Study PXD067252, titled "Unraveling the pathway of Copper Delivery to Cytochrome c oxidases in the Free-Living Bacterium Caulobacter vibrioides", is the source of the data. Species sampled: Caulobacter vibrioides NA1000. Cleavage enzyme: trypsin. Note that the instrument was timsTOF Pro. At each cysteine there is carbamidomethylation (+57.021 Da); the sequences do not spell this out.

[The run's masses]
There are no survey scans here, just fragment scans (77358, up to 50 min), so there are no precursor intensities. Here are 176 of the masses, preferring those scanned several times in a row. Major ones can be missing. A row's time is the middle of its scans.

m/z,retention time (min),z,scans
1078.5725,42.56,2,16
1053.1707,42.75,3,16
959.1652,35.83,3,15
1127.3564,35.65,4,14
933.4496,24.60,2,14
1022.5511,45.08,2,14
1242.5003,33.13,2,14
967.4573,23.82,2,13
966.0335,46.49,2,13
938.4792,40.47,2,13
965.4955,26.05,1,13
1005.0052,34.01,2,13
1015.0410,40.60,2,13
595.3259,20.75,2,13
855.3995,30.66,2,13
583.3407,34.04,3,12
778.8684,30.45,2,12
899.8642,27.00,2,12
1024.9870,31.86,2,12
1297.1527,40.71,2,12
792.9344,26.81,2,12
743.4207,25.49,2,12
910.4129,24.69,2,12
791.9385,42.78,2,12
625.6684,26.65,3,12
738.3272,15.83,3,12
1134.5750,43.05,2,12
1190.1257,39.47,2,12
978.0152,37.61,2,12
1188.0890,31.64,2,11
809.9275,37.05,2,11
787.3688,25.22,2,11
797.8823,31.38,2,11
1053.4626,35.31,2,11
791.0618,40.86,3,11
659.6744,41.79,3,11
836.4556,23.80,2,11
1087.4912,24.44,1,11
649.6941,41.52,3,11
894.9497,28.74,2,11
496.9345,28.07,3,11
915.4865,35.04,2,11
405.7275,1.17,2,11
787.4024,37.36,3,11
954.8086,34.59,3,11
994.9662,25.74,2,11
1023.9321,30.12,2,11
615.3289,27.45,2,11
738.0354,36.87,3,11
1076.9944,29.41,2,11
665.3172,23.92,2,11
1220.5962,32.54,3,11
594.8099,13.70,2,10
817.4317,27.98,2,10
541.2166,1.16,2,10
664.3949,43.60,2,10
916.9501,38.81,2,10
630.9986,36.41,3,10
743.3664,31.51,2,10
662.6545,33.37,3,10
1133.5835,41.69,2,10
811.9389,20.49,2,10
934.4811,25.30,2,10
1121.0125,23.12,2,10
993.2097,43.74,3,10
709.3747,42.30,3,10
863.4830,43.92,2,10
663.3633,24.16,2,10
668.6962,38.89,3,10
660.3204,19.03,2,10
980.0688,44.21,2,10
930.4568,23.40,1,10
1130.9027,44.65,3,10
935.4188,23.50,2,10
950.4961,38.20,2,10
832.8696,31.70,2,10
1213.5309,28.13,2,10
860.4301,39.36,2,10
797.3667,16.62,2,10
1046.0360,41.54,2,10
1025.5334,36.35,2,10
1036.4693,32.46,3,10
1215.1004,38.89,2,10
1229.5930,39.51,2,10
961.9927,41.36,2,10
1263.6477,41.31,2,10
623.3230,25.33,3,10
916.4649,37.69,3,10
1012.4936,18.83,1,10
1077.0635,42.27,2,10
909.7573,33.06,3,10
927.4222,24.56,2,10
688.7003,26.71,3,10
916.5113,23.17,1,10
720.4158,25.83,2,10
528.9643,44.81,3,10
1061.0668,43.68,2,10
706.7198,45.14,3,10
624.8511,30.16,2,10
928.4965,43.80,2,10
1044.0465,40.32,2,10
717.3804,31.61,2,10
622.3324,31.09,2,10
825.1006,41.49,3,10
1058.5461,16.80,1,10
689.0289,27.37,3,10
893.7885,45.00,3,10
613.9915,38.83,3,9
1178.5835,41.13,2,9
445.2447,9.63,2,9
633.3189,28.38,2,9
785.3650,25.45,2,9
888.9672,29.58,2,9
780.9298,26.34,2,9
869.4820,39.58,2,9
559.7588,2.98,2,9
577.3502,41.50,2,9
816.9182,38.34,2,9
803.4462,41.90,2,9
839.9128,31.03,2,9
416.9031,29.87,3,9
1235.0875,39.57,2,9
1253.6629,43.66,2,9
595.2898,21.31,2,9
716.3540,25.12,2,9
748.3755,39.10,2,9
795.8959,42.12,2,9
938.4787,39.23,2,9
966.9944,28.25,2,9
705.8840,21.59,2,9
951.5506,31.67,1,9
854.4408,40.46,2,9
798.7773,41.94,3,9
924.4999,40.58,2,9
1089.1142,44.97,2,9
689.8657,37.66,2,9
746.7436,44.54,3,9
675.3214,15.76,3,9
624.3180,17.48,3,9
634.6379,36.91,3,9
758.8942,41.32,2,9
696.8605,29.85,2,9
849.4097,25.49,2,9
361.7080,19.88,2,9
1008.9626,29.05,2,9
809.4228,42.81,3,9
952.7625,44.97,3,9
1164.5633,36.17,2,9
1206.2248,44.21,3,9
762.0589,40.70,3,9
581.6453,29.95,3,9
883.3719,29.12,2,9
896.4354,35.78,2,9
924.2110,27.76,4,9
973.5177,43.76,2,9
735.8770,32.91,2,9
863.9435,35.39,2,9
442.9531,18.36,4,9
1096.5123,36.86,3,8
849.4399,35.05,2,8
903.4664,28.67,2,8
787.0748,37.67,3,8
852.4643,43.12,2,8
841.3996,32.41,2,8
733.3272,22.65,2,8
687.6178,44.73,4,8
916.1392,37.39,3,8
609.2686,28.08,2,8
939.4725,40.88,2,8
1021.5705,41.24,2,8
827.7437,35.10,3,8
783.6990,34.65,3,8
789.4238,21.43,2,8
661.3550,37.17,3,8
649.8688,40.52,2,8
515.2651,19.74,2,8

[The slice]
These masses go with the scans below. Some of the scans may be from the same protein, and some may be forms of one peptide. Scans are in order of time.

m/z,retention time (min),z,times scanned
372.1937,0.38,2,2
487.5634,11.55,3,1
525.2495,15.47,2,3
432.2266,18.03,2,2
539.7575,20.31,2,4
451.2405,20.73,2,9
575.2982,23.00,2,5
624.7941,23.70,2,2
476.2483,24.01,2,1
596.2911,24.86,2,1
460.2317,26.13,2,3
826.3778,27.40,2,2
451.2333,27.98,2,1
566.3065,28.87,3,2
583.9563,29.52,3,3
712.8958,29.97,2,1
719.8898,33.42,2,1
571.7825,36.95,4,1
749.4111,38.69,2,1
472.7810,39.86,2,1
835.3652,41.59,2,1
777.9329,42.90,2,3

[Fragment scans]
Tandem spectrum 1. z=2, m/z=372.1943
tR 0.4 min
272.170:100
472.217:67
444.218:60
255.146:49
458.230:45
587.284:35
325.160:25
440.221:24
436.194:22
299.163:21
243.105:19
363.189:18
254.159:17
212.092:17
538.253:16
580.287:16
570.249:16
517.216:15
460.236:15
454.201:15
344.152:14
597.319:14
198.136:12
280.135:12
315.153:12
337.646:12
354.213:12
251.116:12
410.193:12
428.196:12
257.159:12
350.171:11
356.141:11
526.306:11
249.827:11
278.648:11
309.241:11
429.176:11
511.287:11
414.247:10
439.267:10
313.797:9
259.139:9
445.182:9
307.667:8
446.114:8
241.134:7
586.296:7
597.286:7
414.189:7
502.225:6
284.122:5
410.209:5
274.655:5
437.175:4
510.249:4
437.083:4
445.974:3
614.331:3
Peak identities: none
Putative peptide: none found

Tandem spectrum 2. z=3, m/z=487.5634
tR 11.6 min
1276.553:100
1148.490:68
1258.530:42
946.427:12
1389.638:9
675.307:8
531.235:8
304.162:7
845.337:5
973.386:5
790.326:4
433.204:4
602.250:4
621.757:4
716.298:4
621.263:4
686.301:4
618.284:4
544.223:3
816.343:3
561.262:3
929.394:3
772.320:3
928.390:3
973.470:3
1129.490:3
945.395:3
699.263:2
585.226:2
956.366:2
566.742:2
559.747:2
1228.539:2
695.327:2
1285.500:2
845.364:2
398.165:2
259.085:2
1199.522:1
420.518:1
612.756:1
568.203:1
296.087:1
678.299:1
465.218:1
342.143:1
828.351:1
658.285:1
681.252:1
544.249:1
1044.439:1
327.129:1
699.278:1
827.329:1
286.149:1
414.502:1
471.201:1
Peak identities: y2+ 304.162 | y3+ 433.204 | y4+ 561.262 | y5+ 618.284 | y6+ 675.307 | y7+ 790.326 | y8+ 946.427 | y9++ 531.235 | y10+ 1148.490 | y11+ 1276.553 | y12+ 1389.638 | y12++ 695.327 | y2-H2O+ 286.149 | y6-NH3+ 658.285 | y7-H2O+ 772.320 | y9-NH3+ 1044.439 | y11-H2O+ 1258.530
Putative peptide: ALQSDRDGGQEER
ID confidence: 0.99

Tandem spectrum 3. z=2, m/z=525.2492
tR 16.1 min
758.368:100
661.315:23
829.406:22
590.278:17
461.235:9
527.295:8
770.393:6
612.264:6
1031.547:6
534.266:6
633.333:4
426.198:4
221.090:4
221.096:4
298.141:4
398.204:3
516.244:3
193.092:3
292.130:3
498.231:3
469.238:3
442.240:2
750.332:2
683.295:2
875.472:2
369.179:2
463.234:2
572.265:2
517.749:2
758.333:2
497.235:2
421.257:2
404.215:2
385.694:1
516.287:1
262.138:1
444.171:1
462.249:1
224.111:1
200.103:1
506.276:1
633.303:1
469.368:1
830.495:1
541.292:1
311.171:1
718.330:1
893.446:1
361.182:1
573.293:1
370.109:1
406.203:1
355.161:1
Peak identities: y2+ 262.138 | y4+ 404.215 | y5+ 461.235 | y6+ 590.278 | y7+ 661.315 | y8+ 758.368 | y9+ 829.406 | b2+ 221.090 | b3+ 292.130 | y6-H2O+ 572.265 | y9-H2O++ 406.203 | p-H2O++ 516.244 | internal-GAA 200.103 | internal-PAE 298.141 | internal-PAEG 355.161 | internal-APAE 369.179 | internal-PAEGA 426.198 | internal-PAEGAA 497.235
Putative peptide: GYAPAEGAADK
ID confidence: 0.99

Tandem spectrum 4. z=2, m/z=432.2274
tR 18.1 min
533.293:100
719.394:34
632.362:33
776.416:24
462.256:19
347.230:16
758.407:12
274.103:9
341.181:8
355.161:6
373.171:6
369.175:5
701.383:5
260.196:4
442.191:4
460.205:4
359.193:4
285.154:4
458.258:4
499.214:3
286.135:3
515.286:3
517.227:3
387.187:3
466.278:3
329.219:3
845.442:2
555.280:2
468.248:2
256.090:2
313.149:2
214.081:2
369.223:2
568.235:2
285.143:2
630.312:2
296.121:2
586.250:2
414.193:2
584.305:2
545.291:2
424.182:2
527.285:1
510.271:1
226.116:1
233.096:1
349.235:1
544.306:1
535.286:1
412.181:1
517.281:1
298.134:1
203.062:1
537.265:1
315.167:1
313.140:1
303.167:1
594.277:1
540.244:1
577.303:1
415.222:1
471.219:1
Peak identities: y2+ 260.196 | y3+ 347.230 | y4+ 462.256 | y5+ 533.293 | y6+ 632.362 | y7+ 719.394 | y8+ 776.416 | b6+ 517.227 | y3-H2O+ 329.219 | y5-H2O+ 515.286 | y7-H2O+ 701.383 | y8-H2O+ 758.407 | b3-H2O+ 214.081 | b4-H2O+ 313.149 | b6-H2O+ 499.214 | b7-H2O+ 586.250 | internal-ADS 274.103 | internal-GSVA 315.167 | internal-SVAD 373.171 | internal-ADSI 387.187
Putative peptide: SGSVADSIK
ID confidence: 0.99

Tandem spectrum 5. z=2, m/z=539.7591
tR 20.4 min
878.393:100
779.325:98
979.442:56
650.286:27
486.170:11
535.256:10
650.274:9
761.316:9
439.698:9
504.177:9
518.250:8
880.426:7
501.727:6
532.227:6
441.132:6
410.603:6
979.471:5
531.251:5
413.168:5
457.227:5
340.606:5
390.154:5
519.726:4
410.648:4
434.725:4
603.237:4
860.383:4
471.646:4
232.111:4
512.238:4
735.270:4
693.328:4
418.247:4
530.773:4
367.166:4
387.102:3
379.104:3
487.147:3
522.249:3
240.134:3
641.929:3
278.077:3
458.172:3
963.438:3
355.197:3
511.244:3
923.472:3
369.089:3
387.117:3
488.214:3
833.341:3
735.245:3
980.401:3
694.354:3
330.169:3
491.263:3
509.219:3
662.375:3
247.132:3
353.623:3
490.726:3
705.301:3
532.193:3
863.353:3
Peak identities: y4+ 535.256 | y5+ 650.286 | y6+ 779.325 | y7+ 878.393 | y7++ 439.698 | y8+ 979.442 | y6-H2O+ 761.316 | y7-H2O+ 860.383 | internal-TVE 330.169 | internal-VEDC 504.177
Putative peptide: VTVEDCVEK
ID confidence: 0.99

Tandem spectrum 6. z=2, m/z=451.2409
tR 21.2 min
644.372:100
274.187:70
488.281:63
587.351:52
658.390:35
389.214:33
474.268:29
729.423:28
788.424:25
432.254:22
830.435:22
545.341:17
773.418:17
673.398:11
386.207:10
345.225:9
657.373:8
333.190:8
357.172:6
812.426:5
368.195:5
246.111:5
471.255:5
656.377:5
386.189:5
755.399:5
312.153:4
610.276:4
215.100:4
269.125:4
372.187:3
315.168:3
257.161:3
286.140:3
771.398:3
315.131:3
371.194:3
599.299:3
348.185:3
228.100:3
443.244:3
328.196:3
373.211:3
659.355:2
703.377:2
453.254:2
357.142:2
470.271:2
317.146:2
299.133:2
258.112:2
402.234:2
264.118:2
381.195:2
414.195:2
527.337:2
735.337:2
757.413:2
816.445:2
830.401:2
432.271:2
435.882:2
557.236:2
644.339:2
Peak identities: y2+ 274.187 | y3+ 389.214 | y4+ 488.281 | y5+ 587.351 | y6+ 644.372 | y7+ 773.418 | y8+ 830.435 | b3+ 258.112 | b4+ 315.131 | b5+ 414.195 | y2-NH3+ 257.161 | y3-NH3+ 372.187 | y4-H2O+ 470.271 | y4-NH3+ 471.255 | y7-H2O+ 755.399 | y8-H2O+ 812.426 | b7-H2O+ 610.276 | internal-EGV 286.140 | internal-GVVD 371.194
Putative peptide: AGEGVVDVR
ID confidence: 0.99

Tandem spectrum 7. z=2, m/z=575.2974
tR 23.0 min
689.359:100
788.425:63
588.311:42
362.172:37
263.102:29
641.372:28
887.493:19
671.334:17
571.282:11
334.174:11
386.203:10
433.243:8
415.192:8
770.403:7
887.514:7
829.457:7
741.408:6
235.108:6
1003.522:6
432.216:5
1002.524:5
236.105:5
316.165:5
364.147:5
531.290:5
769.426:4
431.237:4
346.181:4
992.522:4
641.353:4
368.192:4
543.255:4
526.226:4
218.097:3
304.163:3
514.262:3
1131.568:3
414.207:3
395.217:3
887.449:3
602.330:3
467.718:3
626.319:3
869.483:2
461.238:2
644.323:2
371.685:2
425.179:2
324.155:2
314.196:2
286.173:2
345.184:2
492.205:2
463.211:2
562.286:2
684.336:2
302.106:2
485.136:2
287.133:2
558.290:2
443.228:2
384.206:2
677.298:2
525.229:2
Peak identities: y4+ 531.290 | y5+ 588.311 | y6+ 689.359 | y6++ 345.184 | y7+ 788.425 | y8+ 887.493 | y9+ 1002.524 | b2+ 263.102 | b3+ 362.172 | b4+ 461.238 | b5+ 562.286 | y3-NH3+ 386.203 | y4-NH3+ 514.262 | y5-NH3+ 571.282 | y8-H2O+ 869.483 | b4-H2O+ 443.228 | a2+ 235.108 | a3+ 334.174 | a4+ 433.243 | internal-TGQ 287.133 | internal-TGQQ 415.192 | y9+ M+1 1003.522
Putative peptide: FDVVTGQQQK
ID confidence: 0.99

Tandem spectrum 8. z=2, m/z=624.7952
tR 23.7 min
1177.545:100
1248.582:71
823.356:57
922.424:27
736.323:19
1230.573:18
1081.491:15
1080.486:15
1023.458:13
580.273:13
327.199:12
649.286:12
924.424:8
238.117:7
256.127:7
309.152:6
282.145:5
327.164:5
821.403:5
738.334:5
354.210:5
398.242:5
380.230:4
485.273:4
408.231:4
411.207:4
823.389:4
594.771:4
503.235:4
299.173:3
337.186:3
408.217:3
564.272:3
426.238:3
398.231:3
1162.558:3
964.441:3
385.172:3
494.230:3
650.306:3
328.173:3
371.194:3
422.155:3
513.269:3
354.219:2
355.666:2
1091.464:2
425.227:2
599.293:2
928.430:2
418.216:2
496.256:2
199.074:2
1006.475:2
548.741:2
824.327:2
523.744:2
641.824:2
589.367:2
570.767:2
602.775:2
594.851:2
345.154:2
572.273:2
Peak identities: y3+ 418.216 | y5+ 649.286 | y6+ 736.323 | y7+ 823.356 | y8+ 922.424 | y9+ 1023.458 | y10+ 1080.486 | y11+ 1177.545 | b4+ 327.164 | b5+ 426.238 | b6+ 513.269 | y9-H2O++ 503.235 | y11-H2O++ 580.273 | b4-H2O+ 309.152 | b5-H2O+ 408.217 | a4+ 299.173 | a5+ 398.242 | a6+ 485.273 | p+ 1248.582 | internal-PGT 256.127 | y10+ M+1 1081.491
Putative peptide: APGTVSSACGWR
ID confidence: 0.99

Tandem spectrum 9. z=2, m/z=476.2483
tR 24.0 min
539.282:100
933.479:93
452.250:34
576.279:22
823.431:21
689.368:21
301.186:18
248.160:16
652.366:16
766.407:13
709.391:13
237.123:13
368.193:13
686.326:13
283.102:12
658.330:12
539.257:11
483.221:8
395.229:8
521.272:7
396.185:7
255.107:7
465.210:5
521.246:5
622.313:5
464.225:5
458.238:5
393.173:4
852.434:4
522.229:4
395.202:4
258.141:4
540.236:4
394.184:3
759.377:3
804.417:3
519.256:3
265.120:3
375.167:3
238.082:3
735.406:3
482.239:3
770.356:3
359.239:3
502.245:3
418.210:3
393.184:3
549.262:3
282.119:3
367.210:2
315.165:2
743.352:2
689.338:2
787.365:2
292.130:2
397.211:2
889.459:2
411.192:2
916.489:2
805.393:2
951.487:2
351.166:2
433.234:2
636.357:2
Peak identities: y2+ 248.160 | y3+ 395.229 | y4+ 452.250 | y5+ 539.282 | y6+ 652.366 | y7+ 709.391 | y8+ 766.407 | y9+ 823.431 | y5-H2O+ 521.272 | b4-H2O+ 282.119 | b4-NH3+ 283.102 | b5-H2O+ 395.202 | b5-NH3+ 396.185 | b6-H2O+ 482.239 | b6-NH3+ 483.221 | b7-H2O+ 539.257 | b7-NH3+ 540.236 | b8-H2O+ 686.326 | p+ 951.487 | internal-SGF 292.130 | internal-GGLS 315.165
Putative peptide: QGGGLSGFTK
ID confidence: 0.99
Looks chimeric with: TYIGSMPGK (2+), giving b2+ 265.120 | y3+ 301.186 | y5+ 519.256 | y6+ 576.279 | y7+ 689.368 | y8+ 852.434

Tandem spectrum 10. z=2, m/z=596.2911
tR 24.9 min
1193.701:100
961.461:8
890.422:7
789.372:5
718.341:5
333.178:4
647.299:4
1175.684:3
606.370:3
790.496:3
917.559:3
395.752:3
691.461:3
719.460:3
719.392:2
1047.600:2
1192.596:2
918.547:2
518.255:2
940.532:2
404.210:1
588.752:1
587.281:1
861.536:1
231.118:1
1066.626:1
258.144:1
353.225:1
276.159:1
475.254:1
Peak identities: y4+ 518.255 | y5+ 647.299 | y6+ 718.341 | y7+ 789.372 | y8+ 890.422 | y9+ 961.461 | b2+ 231.118 | p-H2O++ 587.281
Putative peptide: MVATAAEIDDR
ID confidence: 0.99

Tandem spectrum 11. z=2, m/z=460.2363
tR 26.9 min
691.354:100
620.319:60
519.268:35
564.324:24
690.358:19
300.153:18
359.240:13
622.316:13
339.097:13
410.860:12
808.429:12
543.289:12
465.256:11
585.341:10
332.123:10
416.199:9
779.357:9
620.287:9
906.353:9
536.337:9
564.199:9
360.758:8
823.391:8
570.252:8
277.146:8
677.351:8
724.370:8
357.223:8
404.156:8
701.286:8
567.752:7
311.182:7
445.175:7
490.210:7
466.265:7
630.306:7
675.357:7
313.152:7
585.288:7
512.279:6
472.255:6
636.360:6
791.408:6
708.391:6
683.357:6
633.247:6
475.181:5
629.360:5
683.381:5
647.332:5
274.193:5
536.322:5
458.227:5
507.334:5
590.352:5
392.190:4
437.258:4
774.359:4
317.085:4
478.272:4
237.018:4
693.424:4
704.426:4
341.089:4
Peak identities: y3+ 359.240 | y4+ 519.268 | y5+ 620.319 | y6+ 691.354 | b3+ 300.153 | internal-ATCA 404.156
Putative peptide: DLATCALR
ID confidence: 0.65
Close rivals: DIATCALR - 0.30
I/L variants: identical fragment masses.

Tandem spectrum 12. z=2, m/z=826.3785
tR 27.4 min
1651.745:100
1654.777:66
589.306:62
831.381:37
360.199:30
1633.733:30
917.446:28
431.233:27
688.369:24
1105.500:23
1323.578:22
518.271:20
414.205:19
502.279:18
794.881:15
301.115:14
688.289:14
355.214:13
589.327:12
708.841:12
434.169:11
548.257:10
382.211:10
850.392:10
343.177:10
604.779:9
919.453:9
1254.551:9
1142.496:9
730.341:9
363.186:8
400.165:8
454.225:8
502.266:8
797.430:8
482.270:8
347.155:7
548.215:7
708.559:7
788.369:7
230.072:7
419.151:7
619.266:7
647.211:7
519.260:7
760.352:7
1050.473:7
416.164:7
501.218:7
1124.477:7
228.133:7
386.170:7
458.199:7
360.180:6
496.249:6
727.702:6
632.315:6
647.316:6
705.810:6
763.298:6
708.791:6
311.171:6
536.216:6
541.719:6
Peak identities: y4+ 360.199 | y5+ 431.233 | y6+ 502.279 | y7+ 589.306 | y8+ 688.369 | y10+ 917.446 | y12+ 1105.500 | y14+ 1323.578 | y15++ 705.810 | y4-NH3+ 343.177 | y5-NH3+ 414.205 | b4-H2O+ 311.171 | b5-H2O+ 382.211 | p+ 1651.745
Putative peptide: GALSAM(ox)GMDNVSAAGAGR
ID confidence: 0.95

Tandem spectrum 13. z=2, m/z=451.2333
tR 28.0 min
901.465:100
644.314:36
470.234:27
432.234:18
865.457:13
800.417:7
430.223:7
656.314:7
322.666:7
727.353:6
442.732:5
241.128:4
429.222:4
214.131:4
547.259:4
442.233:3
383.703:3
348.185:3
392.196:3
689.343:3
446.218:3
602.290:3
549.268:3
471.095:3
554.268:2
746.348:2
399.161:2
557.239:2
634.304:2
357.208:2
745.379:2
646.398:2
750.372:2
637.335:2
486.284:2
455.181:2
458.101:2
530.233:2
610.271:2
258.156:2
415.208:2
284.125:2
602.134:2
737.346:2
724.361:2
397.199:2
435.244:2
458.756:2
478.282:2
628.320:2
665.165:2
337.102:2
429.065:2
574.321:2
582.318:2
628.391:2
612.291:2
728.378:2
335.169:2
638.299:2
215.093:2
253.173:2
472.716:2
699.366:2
Peak identities: none
Putative peptide: unknown

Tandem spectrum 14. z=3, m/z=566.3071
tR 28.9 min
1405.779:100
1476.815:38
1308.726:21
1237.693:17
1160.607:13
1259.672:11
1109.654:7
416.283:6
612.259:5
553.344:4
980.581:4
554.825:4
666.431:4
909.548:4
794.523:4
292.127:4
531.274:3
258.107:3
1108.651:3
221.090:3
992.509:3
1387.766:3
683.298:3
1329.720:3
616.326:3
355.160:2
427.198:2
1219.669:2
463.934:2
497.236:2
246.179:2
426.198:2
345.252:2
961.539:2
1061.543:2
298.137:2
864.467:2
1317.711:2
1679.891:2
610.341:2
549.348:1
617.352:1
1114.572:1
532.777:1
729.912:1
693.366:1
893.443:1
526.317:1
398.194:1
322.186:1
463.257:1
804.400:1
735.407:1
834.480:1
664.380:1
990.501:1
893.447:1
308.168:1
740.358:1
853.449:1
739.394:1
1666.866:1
Compared with scan 3, the neutral mass is about 647.42 Da heavier. Recurring here: scan 3's b2+ and b3+. Shifted by that mass: that scan's y2+ to 909.548 (y8+ here), y5+ to 1108.651 (y11+ here), y6+ to 1237.693 (y12+ here), y7+ to 1308.726 (y13+ here), y8+ to 1405.779 (y14+ here).
Peak identities: y2+ 246.179 | y3+ 345.252 | y4+ 416.283 | y5+ 553.344 | y6+ 666.431 | y7+ 794.523 | y8+ 909.548 | y9+ 980.581 | y10++ 526.317 | y11+ 1108.651 | y11++ 554.825 | y12+ 1237.693 | y13+ 1308.726 | y14+ 1405.779 | y15+ 1476.815 | b2+ 221.090 | b3+ 292.127 | y12-H2O+ 1219.669 | y12-H2O++ 610.341 | y14-H2O+ 1387.766 | y15-H2O++ 729.912 | internal-AEG 258.107 | internal-PAE 298.137 | internal-LHA 322.186 | internal-PAEG 355.160 | internal-PAEGA 426.198 | internal-PAEGAA 497.236
Putative peptide: GYAPAEGAADKLHAVVK
ID confidence: 0.99

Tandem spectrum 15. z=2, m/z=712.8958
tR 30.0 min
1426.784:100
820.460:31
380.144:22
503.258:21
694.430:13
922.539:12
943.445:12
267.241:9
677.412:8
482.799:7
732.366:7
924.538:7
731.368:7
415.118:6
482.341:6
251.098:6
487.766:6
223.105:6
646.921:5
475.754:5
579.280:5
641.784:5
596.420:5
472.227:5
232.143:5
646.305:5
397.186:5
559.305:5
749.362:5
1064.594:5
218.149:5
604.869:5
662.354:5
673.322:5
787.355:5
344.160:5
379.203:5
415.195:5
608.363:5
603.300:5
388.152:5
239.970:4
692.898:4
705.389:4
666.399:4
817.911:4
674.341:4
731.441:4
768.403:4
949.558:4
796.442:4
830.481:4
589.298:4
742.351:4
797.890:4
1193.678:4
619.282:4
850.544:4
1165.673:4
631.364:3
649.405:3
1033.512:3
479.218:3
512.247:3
Peak identities: y2+ 232.143 | y5+ 503.258 | y7+ 731.368 | y9+ 943.445 | y9++ 472.227 | b4+ 482.341 | b6+ 694.430 | b8+ 922.539 | b10+ 1064.594 | y3-NH3+ 344.160 | y4-NH3+ 415.195 | b6-NH3+ 677.412
Putative peptide: LIVRPDIDAAEGR
ID confidence: 0.90

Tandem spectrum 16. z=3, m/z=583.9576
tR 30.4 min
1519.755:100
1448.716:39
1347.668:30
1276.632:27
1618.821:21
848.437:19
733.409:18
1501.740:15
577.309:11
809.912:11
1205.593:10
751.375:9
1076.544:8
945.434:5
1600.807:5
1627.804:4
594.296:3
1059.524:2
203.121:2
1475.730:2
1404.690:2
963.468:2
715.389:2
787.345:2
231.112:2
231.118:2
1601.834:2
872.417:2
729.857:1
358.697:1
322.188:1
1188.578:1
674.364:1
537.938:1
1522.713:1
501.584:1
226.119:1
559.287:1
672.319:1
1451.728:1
Relative to scan 10, this peptide measures about 558.28 Da heavier. Recurring here: scan 10's b2+. Shifted by that mass: scan 10's y4+ to 1076.544 (y9+ here), y5+ to 1205.593 (y10+ here), y6+ to 1276.632 (y11+ here), y7+ to 1347.668 (y12+ here), y8+ to 1448.716 (y13+ here).
Peak identities: y2+ 322.188 | y5+ 577.309 | y6+ 733.409 | y7+ 848.437 | y8+ 963.468 | y9+ 1076.544 | y10+ 1205.593 | y11+ 1276.632 | y12+ 1347.668 | y13+ 1448.716 | y14+ 1519.755 | y15+ 1618.821 | y15++ 809.912 | b2+ 231.118 | y6-NH3++ 358.697 | y9-NH3+ 1059.524 | y10-NH3+ 1188.578 | y10-H2O++ 594.296 | y14-H2O+ 1501.740 | y14-H2O++ 751.375 | y15-H2O+ 1600.807 | a2+ 203.121
Putative peptide: MVATAAEIDDRPSAFR
ID confidence: 0.99

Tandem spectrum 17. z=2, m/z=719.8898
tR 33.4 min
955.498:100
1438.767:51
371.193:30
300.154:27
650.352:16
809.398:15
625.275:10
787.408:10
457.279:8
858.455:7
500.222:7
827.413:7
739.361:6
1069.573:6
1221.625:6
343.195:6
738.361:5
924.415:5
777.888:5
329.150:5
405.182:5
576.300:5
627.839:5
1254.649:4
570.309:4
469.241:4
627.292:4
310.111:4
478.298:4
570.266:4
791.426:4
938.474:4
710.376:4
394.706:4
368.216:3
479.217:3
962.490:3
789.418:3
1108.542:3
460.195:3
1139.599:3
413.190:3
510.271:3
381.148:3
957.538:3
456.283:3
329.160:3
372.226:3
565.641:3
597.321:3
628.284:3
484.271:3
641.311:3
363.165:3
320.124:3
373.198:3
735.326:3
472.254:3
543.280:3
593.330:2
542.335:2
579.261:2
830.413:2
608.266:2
Peak identities: y4+ 478.298 | y5+ 593.330 | y6+ 650.352 | y7+ 787.408 | y8+ 858.455 | y9+ 955.498 | y11+ 1139.599 | y11++ 570.309 | y12+ 1254.649 | b3+ 300.154 | b4+ 371.193 | b5+ 484.271 | b8+ 789.418 | b11+ 1108.542 | b12+ 1221.625 | y5-NH3+ 576.300 | y9-NH3+ 938.474 | y9-H2O++ 469.241 | a4+ 343.195 | a5+ 456.283 | p+ 1438.767 | internal-GDF 320.124 | internal-AHGD 381.148 | internal-PAHGDF 625.275
Putative peptide: AIDALPAHGDFIAK
ID confidence: 0.99

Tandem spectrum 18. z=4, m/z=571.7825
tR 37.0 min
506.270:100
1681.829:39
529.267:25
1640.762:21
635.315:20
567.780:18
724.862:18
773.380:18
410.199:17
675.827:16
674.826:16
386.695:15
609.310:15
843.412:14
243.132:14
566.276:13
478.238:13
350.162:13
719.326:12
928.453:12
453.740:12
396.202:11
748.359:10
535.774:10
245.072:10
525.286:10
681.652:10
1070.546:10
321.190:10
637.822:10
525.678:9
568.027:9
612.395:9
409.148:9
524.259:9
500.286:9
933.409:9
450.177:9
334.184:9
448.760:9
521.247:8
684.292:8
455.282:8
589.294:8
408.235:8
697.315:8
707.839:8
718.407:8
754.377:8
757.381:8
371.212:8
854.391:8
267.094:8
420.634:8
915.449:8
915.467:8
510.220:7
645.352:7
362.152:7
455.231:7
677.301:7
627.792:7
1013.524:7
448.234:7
Peak identities: y4+ 506.270 | y5+ 635.315 | y6++ 386.695 | y7+ 843.412 | y9+ 1013.524 | y10+ 1070.546 | y10++ 535.774 | y11++ 609.310 | y12++ 674.826 | y15+ 1681.829 | y18+++ 681.652 | y6-H2O+ 754.377 | b7-H2O++ 410.199 | b11-NH3++ 627.792 | b14-NH3++ 748.359
Putative peptide: QIETMPHVMFGGLAHEPAYR
ID confidence: 0.99

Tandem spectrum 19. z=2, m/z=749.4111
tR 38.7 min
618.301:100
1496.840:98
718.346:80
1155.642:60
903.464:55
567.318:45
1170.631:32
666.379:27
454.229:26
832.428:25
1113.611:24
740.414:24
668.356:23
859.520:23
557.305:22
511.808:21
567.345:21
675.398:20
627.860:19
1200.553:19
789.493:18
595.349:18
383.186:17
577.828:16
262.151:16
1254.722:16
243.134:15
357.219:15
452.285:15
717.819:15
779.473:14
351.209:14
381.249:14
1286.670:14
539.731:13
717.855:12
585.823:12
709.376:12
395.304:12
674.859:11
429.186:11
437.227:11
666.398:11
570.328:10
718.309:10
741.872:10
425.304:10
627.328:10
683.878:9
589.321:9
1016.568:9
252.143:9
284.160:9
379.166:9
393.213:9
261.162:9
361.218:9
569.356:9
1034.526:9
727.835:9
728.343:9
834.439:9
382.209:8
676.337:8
Peak identities: y2+ 262.151 | y3+ 361.218 | y5+ 618.301 | y7+ 832.428 | y8+ 903.464 | y9+ 1016.568 | y10+ 1113.611 | y10++ 557.305 | y11+ 1170.631 | y11++ 585.823 | b6+ 595.349 | b7+ 666.379 | b8+ 779.473 | p-H2O++ 740.414
Putative peptide: LVDGPLALTPCVSR
ID confidence: 0.99

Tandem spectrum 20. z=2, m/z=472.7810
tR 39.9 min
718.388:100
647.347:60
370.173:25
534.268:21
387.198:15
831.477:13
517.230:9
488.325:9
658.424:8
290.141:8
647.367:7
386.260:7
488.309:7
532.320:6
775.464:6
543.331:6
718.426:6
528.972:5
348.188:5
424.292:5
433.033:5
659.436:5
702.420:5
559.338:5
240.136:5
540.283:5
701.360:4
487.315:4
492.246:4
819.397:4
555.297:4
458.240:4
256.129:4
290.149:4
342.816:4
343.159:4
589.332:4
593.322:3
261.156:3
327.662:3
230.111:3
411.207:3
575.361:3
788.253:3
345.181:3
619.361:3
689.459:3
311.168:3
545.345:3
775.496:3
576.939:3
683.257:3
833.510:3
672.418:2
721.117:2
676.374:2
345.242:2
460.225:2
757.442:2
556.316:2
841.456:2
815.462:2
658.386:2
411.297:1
Peak identities: y2+ 290.149 | y3+ 387.198 | y4+ 534.268 | y5+ 647.347 | y6+ 718.388 | y7+ 831.477 | b4+ 411.297 | y3-NH3+ 370.173 | y6-NH3+ 701.360
Putative peptide: LLALFPDR
ID confidence: 0.99

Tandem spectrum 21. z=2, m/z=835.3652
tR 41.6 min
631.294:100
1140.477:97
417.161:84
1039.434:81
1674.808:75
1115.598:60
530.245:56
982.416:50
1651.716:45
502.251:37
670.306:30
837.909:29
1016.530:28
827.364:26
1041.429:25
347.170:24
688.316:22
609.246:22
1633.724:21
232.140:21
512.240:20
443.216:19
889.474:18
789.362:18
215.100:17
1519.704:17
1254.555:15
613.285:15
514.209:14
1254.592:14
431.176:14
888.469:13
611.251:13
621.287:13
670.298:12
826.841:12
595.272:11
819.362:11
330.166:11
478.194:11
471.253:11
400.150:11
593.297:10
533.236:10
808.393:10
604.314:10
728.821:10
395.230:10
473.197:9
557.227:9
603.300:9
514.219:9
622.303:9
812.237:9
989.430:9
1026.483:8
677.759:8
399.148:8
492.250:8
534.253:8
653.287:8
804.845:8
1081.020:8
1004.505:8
Peak identities: y2+ 232.140 | y3+ 347.170 | y5+ 609.246 | y8+ 982.416 | y9+ 1039.434 | y10+ 1140.477 | b2+ 215.100 | b4+ 417.161 | b5+ 530.245 | b6+ 631.294 | b7+ 688.316 | b4-H2O+ 399.148 | b5-H2O+ 512.240 | b6-H2O+ 613.285 | b7-H2O+ 670.306 | a5+ 502.251 | a6+ 603.300 | p-NH3++ 826.841 | internal-DLT 330.166
Putative peptide: DVSDLTGFPEMMDGR
ID confidence: 0.98

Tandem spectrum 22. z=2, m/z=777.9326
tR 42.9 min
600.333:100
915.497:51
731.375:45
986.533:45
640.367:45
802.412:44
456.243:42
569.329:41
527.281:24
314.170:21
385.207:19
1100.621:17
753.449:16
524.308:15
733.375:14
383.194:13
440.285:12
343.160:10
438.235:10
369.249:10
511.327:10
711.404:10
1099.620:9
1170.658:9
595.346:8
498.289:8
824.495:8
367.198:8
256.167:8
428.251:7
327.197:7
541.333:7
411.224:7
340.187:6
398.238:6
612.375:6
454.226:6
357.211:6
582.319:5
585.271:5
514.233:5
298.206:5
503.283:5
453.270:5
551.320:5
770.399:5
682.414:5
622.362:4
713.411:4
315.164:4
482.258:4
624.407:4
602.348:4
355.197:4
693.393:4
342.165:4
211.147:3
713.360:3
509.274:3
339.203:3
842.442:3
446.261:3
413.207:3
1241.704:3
Peak identities: y4+ 446.261 | y5+ 503.283 | y6+ 600.333 | y7+ 731.375 | y8+ 802.412 | y9+ 915.497 | y10+ 986.533 | y11+ 1099.620 | y12+ 1170.658 | b3+ 314.170 | b4+ 385.207 | b5+ 456.243 | b6+ 569.329 | b7+ 640.367 | b8+ 753.449 | y4-H2O+ 428.251 | y6-H2O+ 582.319 | y7-H2O+ 713.360 | b4-H2O+ 367.198 | b5-H2O+ 438.235 | b6-H2O+ 551.320 | b7-H2O+ 622.362 | a4+ 357.211 | a6+ 541.333 | a7+ 612.375 | internal-AAL 256.167 | internal-ALAL 369.249 | internal-PGVE 383.194 | internal-PGVEA 454.226
Putative peptide: ALEAALALAMPGVEAK
ID confidence: 0.99

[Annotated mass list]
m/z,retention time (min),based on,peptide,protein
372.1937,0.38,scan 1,unknown,-
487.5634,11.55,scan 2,ALQSDRDGGQEER,rpoZ
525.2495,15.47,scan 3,GYAPAEGAADK,dxs
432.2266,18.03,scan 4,SGSVADSIK,Protein-export membrane protein SecG (A0A0H3C945)
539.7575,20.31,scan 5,VTVEDCVEK,rpoZ
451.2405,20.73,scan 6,AGEGVVDVR,bioA
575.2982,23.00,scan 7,FDVVTGQQQK,dxs
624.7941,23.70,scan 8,APGTVSSACGWR,hemH
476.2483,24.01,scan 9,QGGGLSGFTK,dxs
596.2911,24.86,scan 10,MVATAAEIDDR,dxs
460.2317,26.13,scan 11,DLATCALR (I or L uncertain),Rrf2 family protein (A0A0H3CAI9)
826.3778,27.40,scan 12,GALSAM(ox)GMDNVSAAGAGR,dxs
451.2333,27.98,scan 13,unknown,-
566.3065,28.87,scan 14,GYAPAEGAADKLHAVVK,dxs
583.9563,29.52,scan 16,MVATAAEIDDRPSAFR,dxs
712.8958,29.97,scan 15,LIVRPDIDAAEGR,GNAT family N-acetyltransferase (A0A0H3C9C0)
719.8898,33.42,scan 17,AIDALPAHGDFIAK,Tryptophan halogenase superfamily protein (A0A0H3C9M7)
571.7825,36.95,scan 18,QIETMPHVMFGGLAHEPAYR,bioA
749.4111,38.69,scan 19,LVDGPLALTPCVSR,Rrf2 family protein (A0A0H3CAI9)
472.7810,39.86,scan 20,LLALFPDR,Tryptophan halogenase superfamily protein (A0A0H3C9M7)
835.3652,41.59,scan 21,DVSDLTGFPEMMDGR,purH
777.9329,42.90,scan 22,ALEAALALAMPGVEAK,hemH

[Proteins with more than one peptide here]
- Scans 2 and 5: 2 peptides of DNA-directed RNA polymerase subunit omega (rpoZ, B8H618). These scans cover residues 4-12 and 106-118 of its 119 residues.
- Scans 3, 7, 9, 10, 12, 14 and 16: 7 peptides of 1-deoxy-D-xylulose-5-phosphate synthase (dxs, B8GXC4). These scans cover residues 97-106, 286-312, 459-474 and 621-638 of its 640 residues.
- Scans 6 and 18: 2 peptides of Adenosylmethionine-8-amino-7-oxononanoate aminotransferase (bioA, A0A0H3C742). These scans cover residues 72-91 and 348-356 of its 420 residues.
- Scans 8 and 22: 2 peptides of Ferrochelatase (hemH, B8GW40). These scans cover residues 80-95 and 320-331 of its 347 residues.
- Scans 11 and 19: 2 peptides of Rrf2 family protein (CCNA_02708, A0A0H3CAI9). These scans cover residues 79-92 and 103-110 of its 143 residues.
- Scans 17 and 20: 2 peptides of Tryptophan halogenase superfamily protein (CCNA_02371, A0A0H3C9M7). These scans cover residues 357-364 and 482-495 of its 504 residues.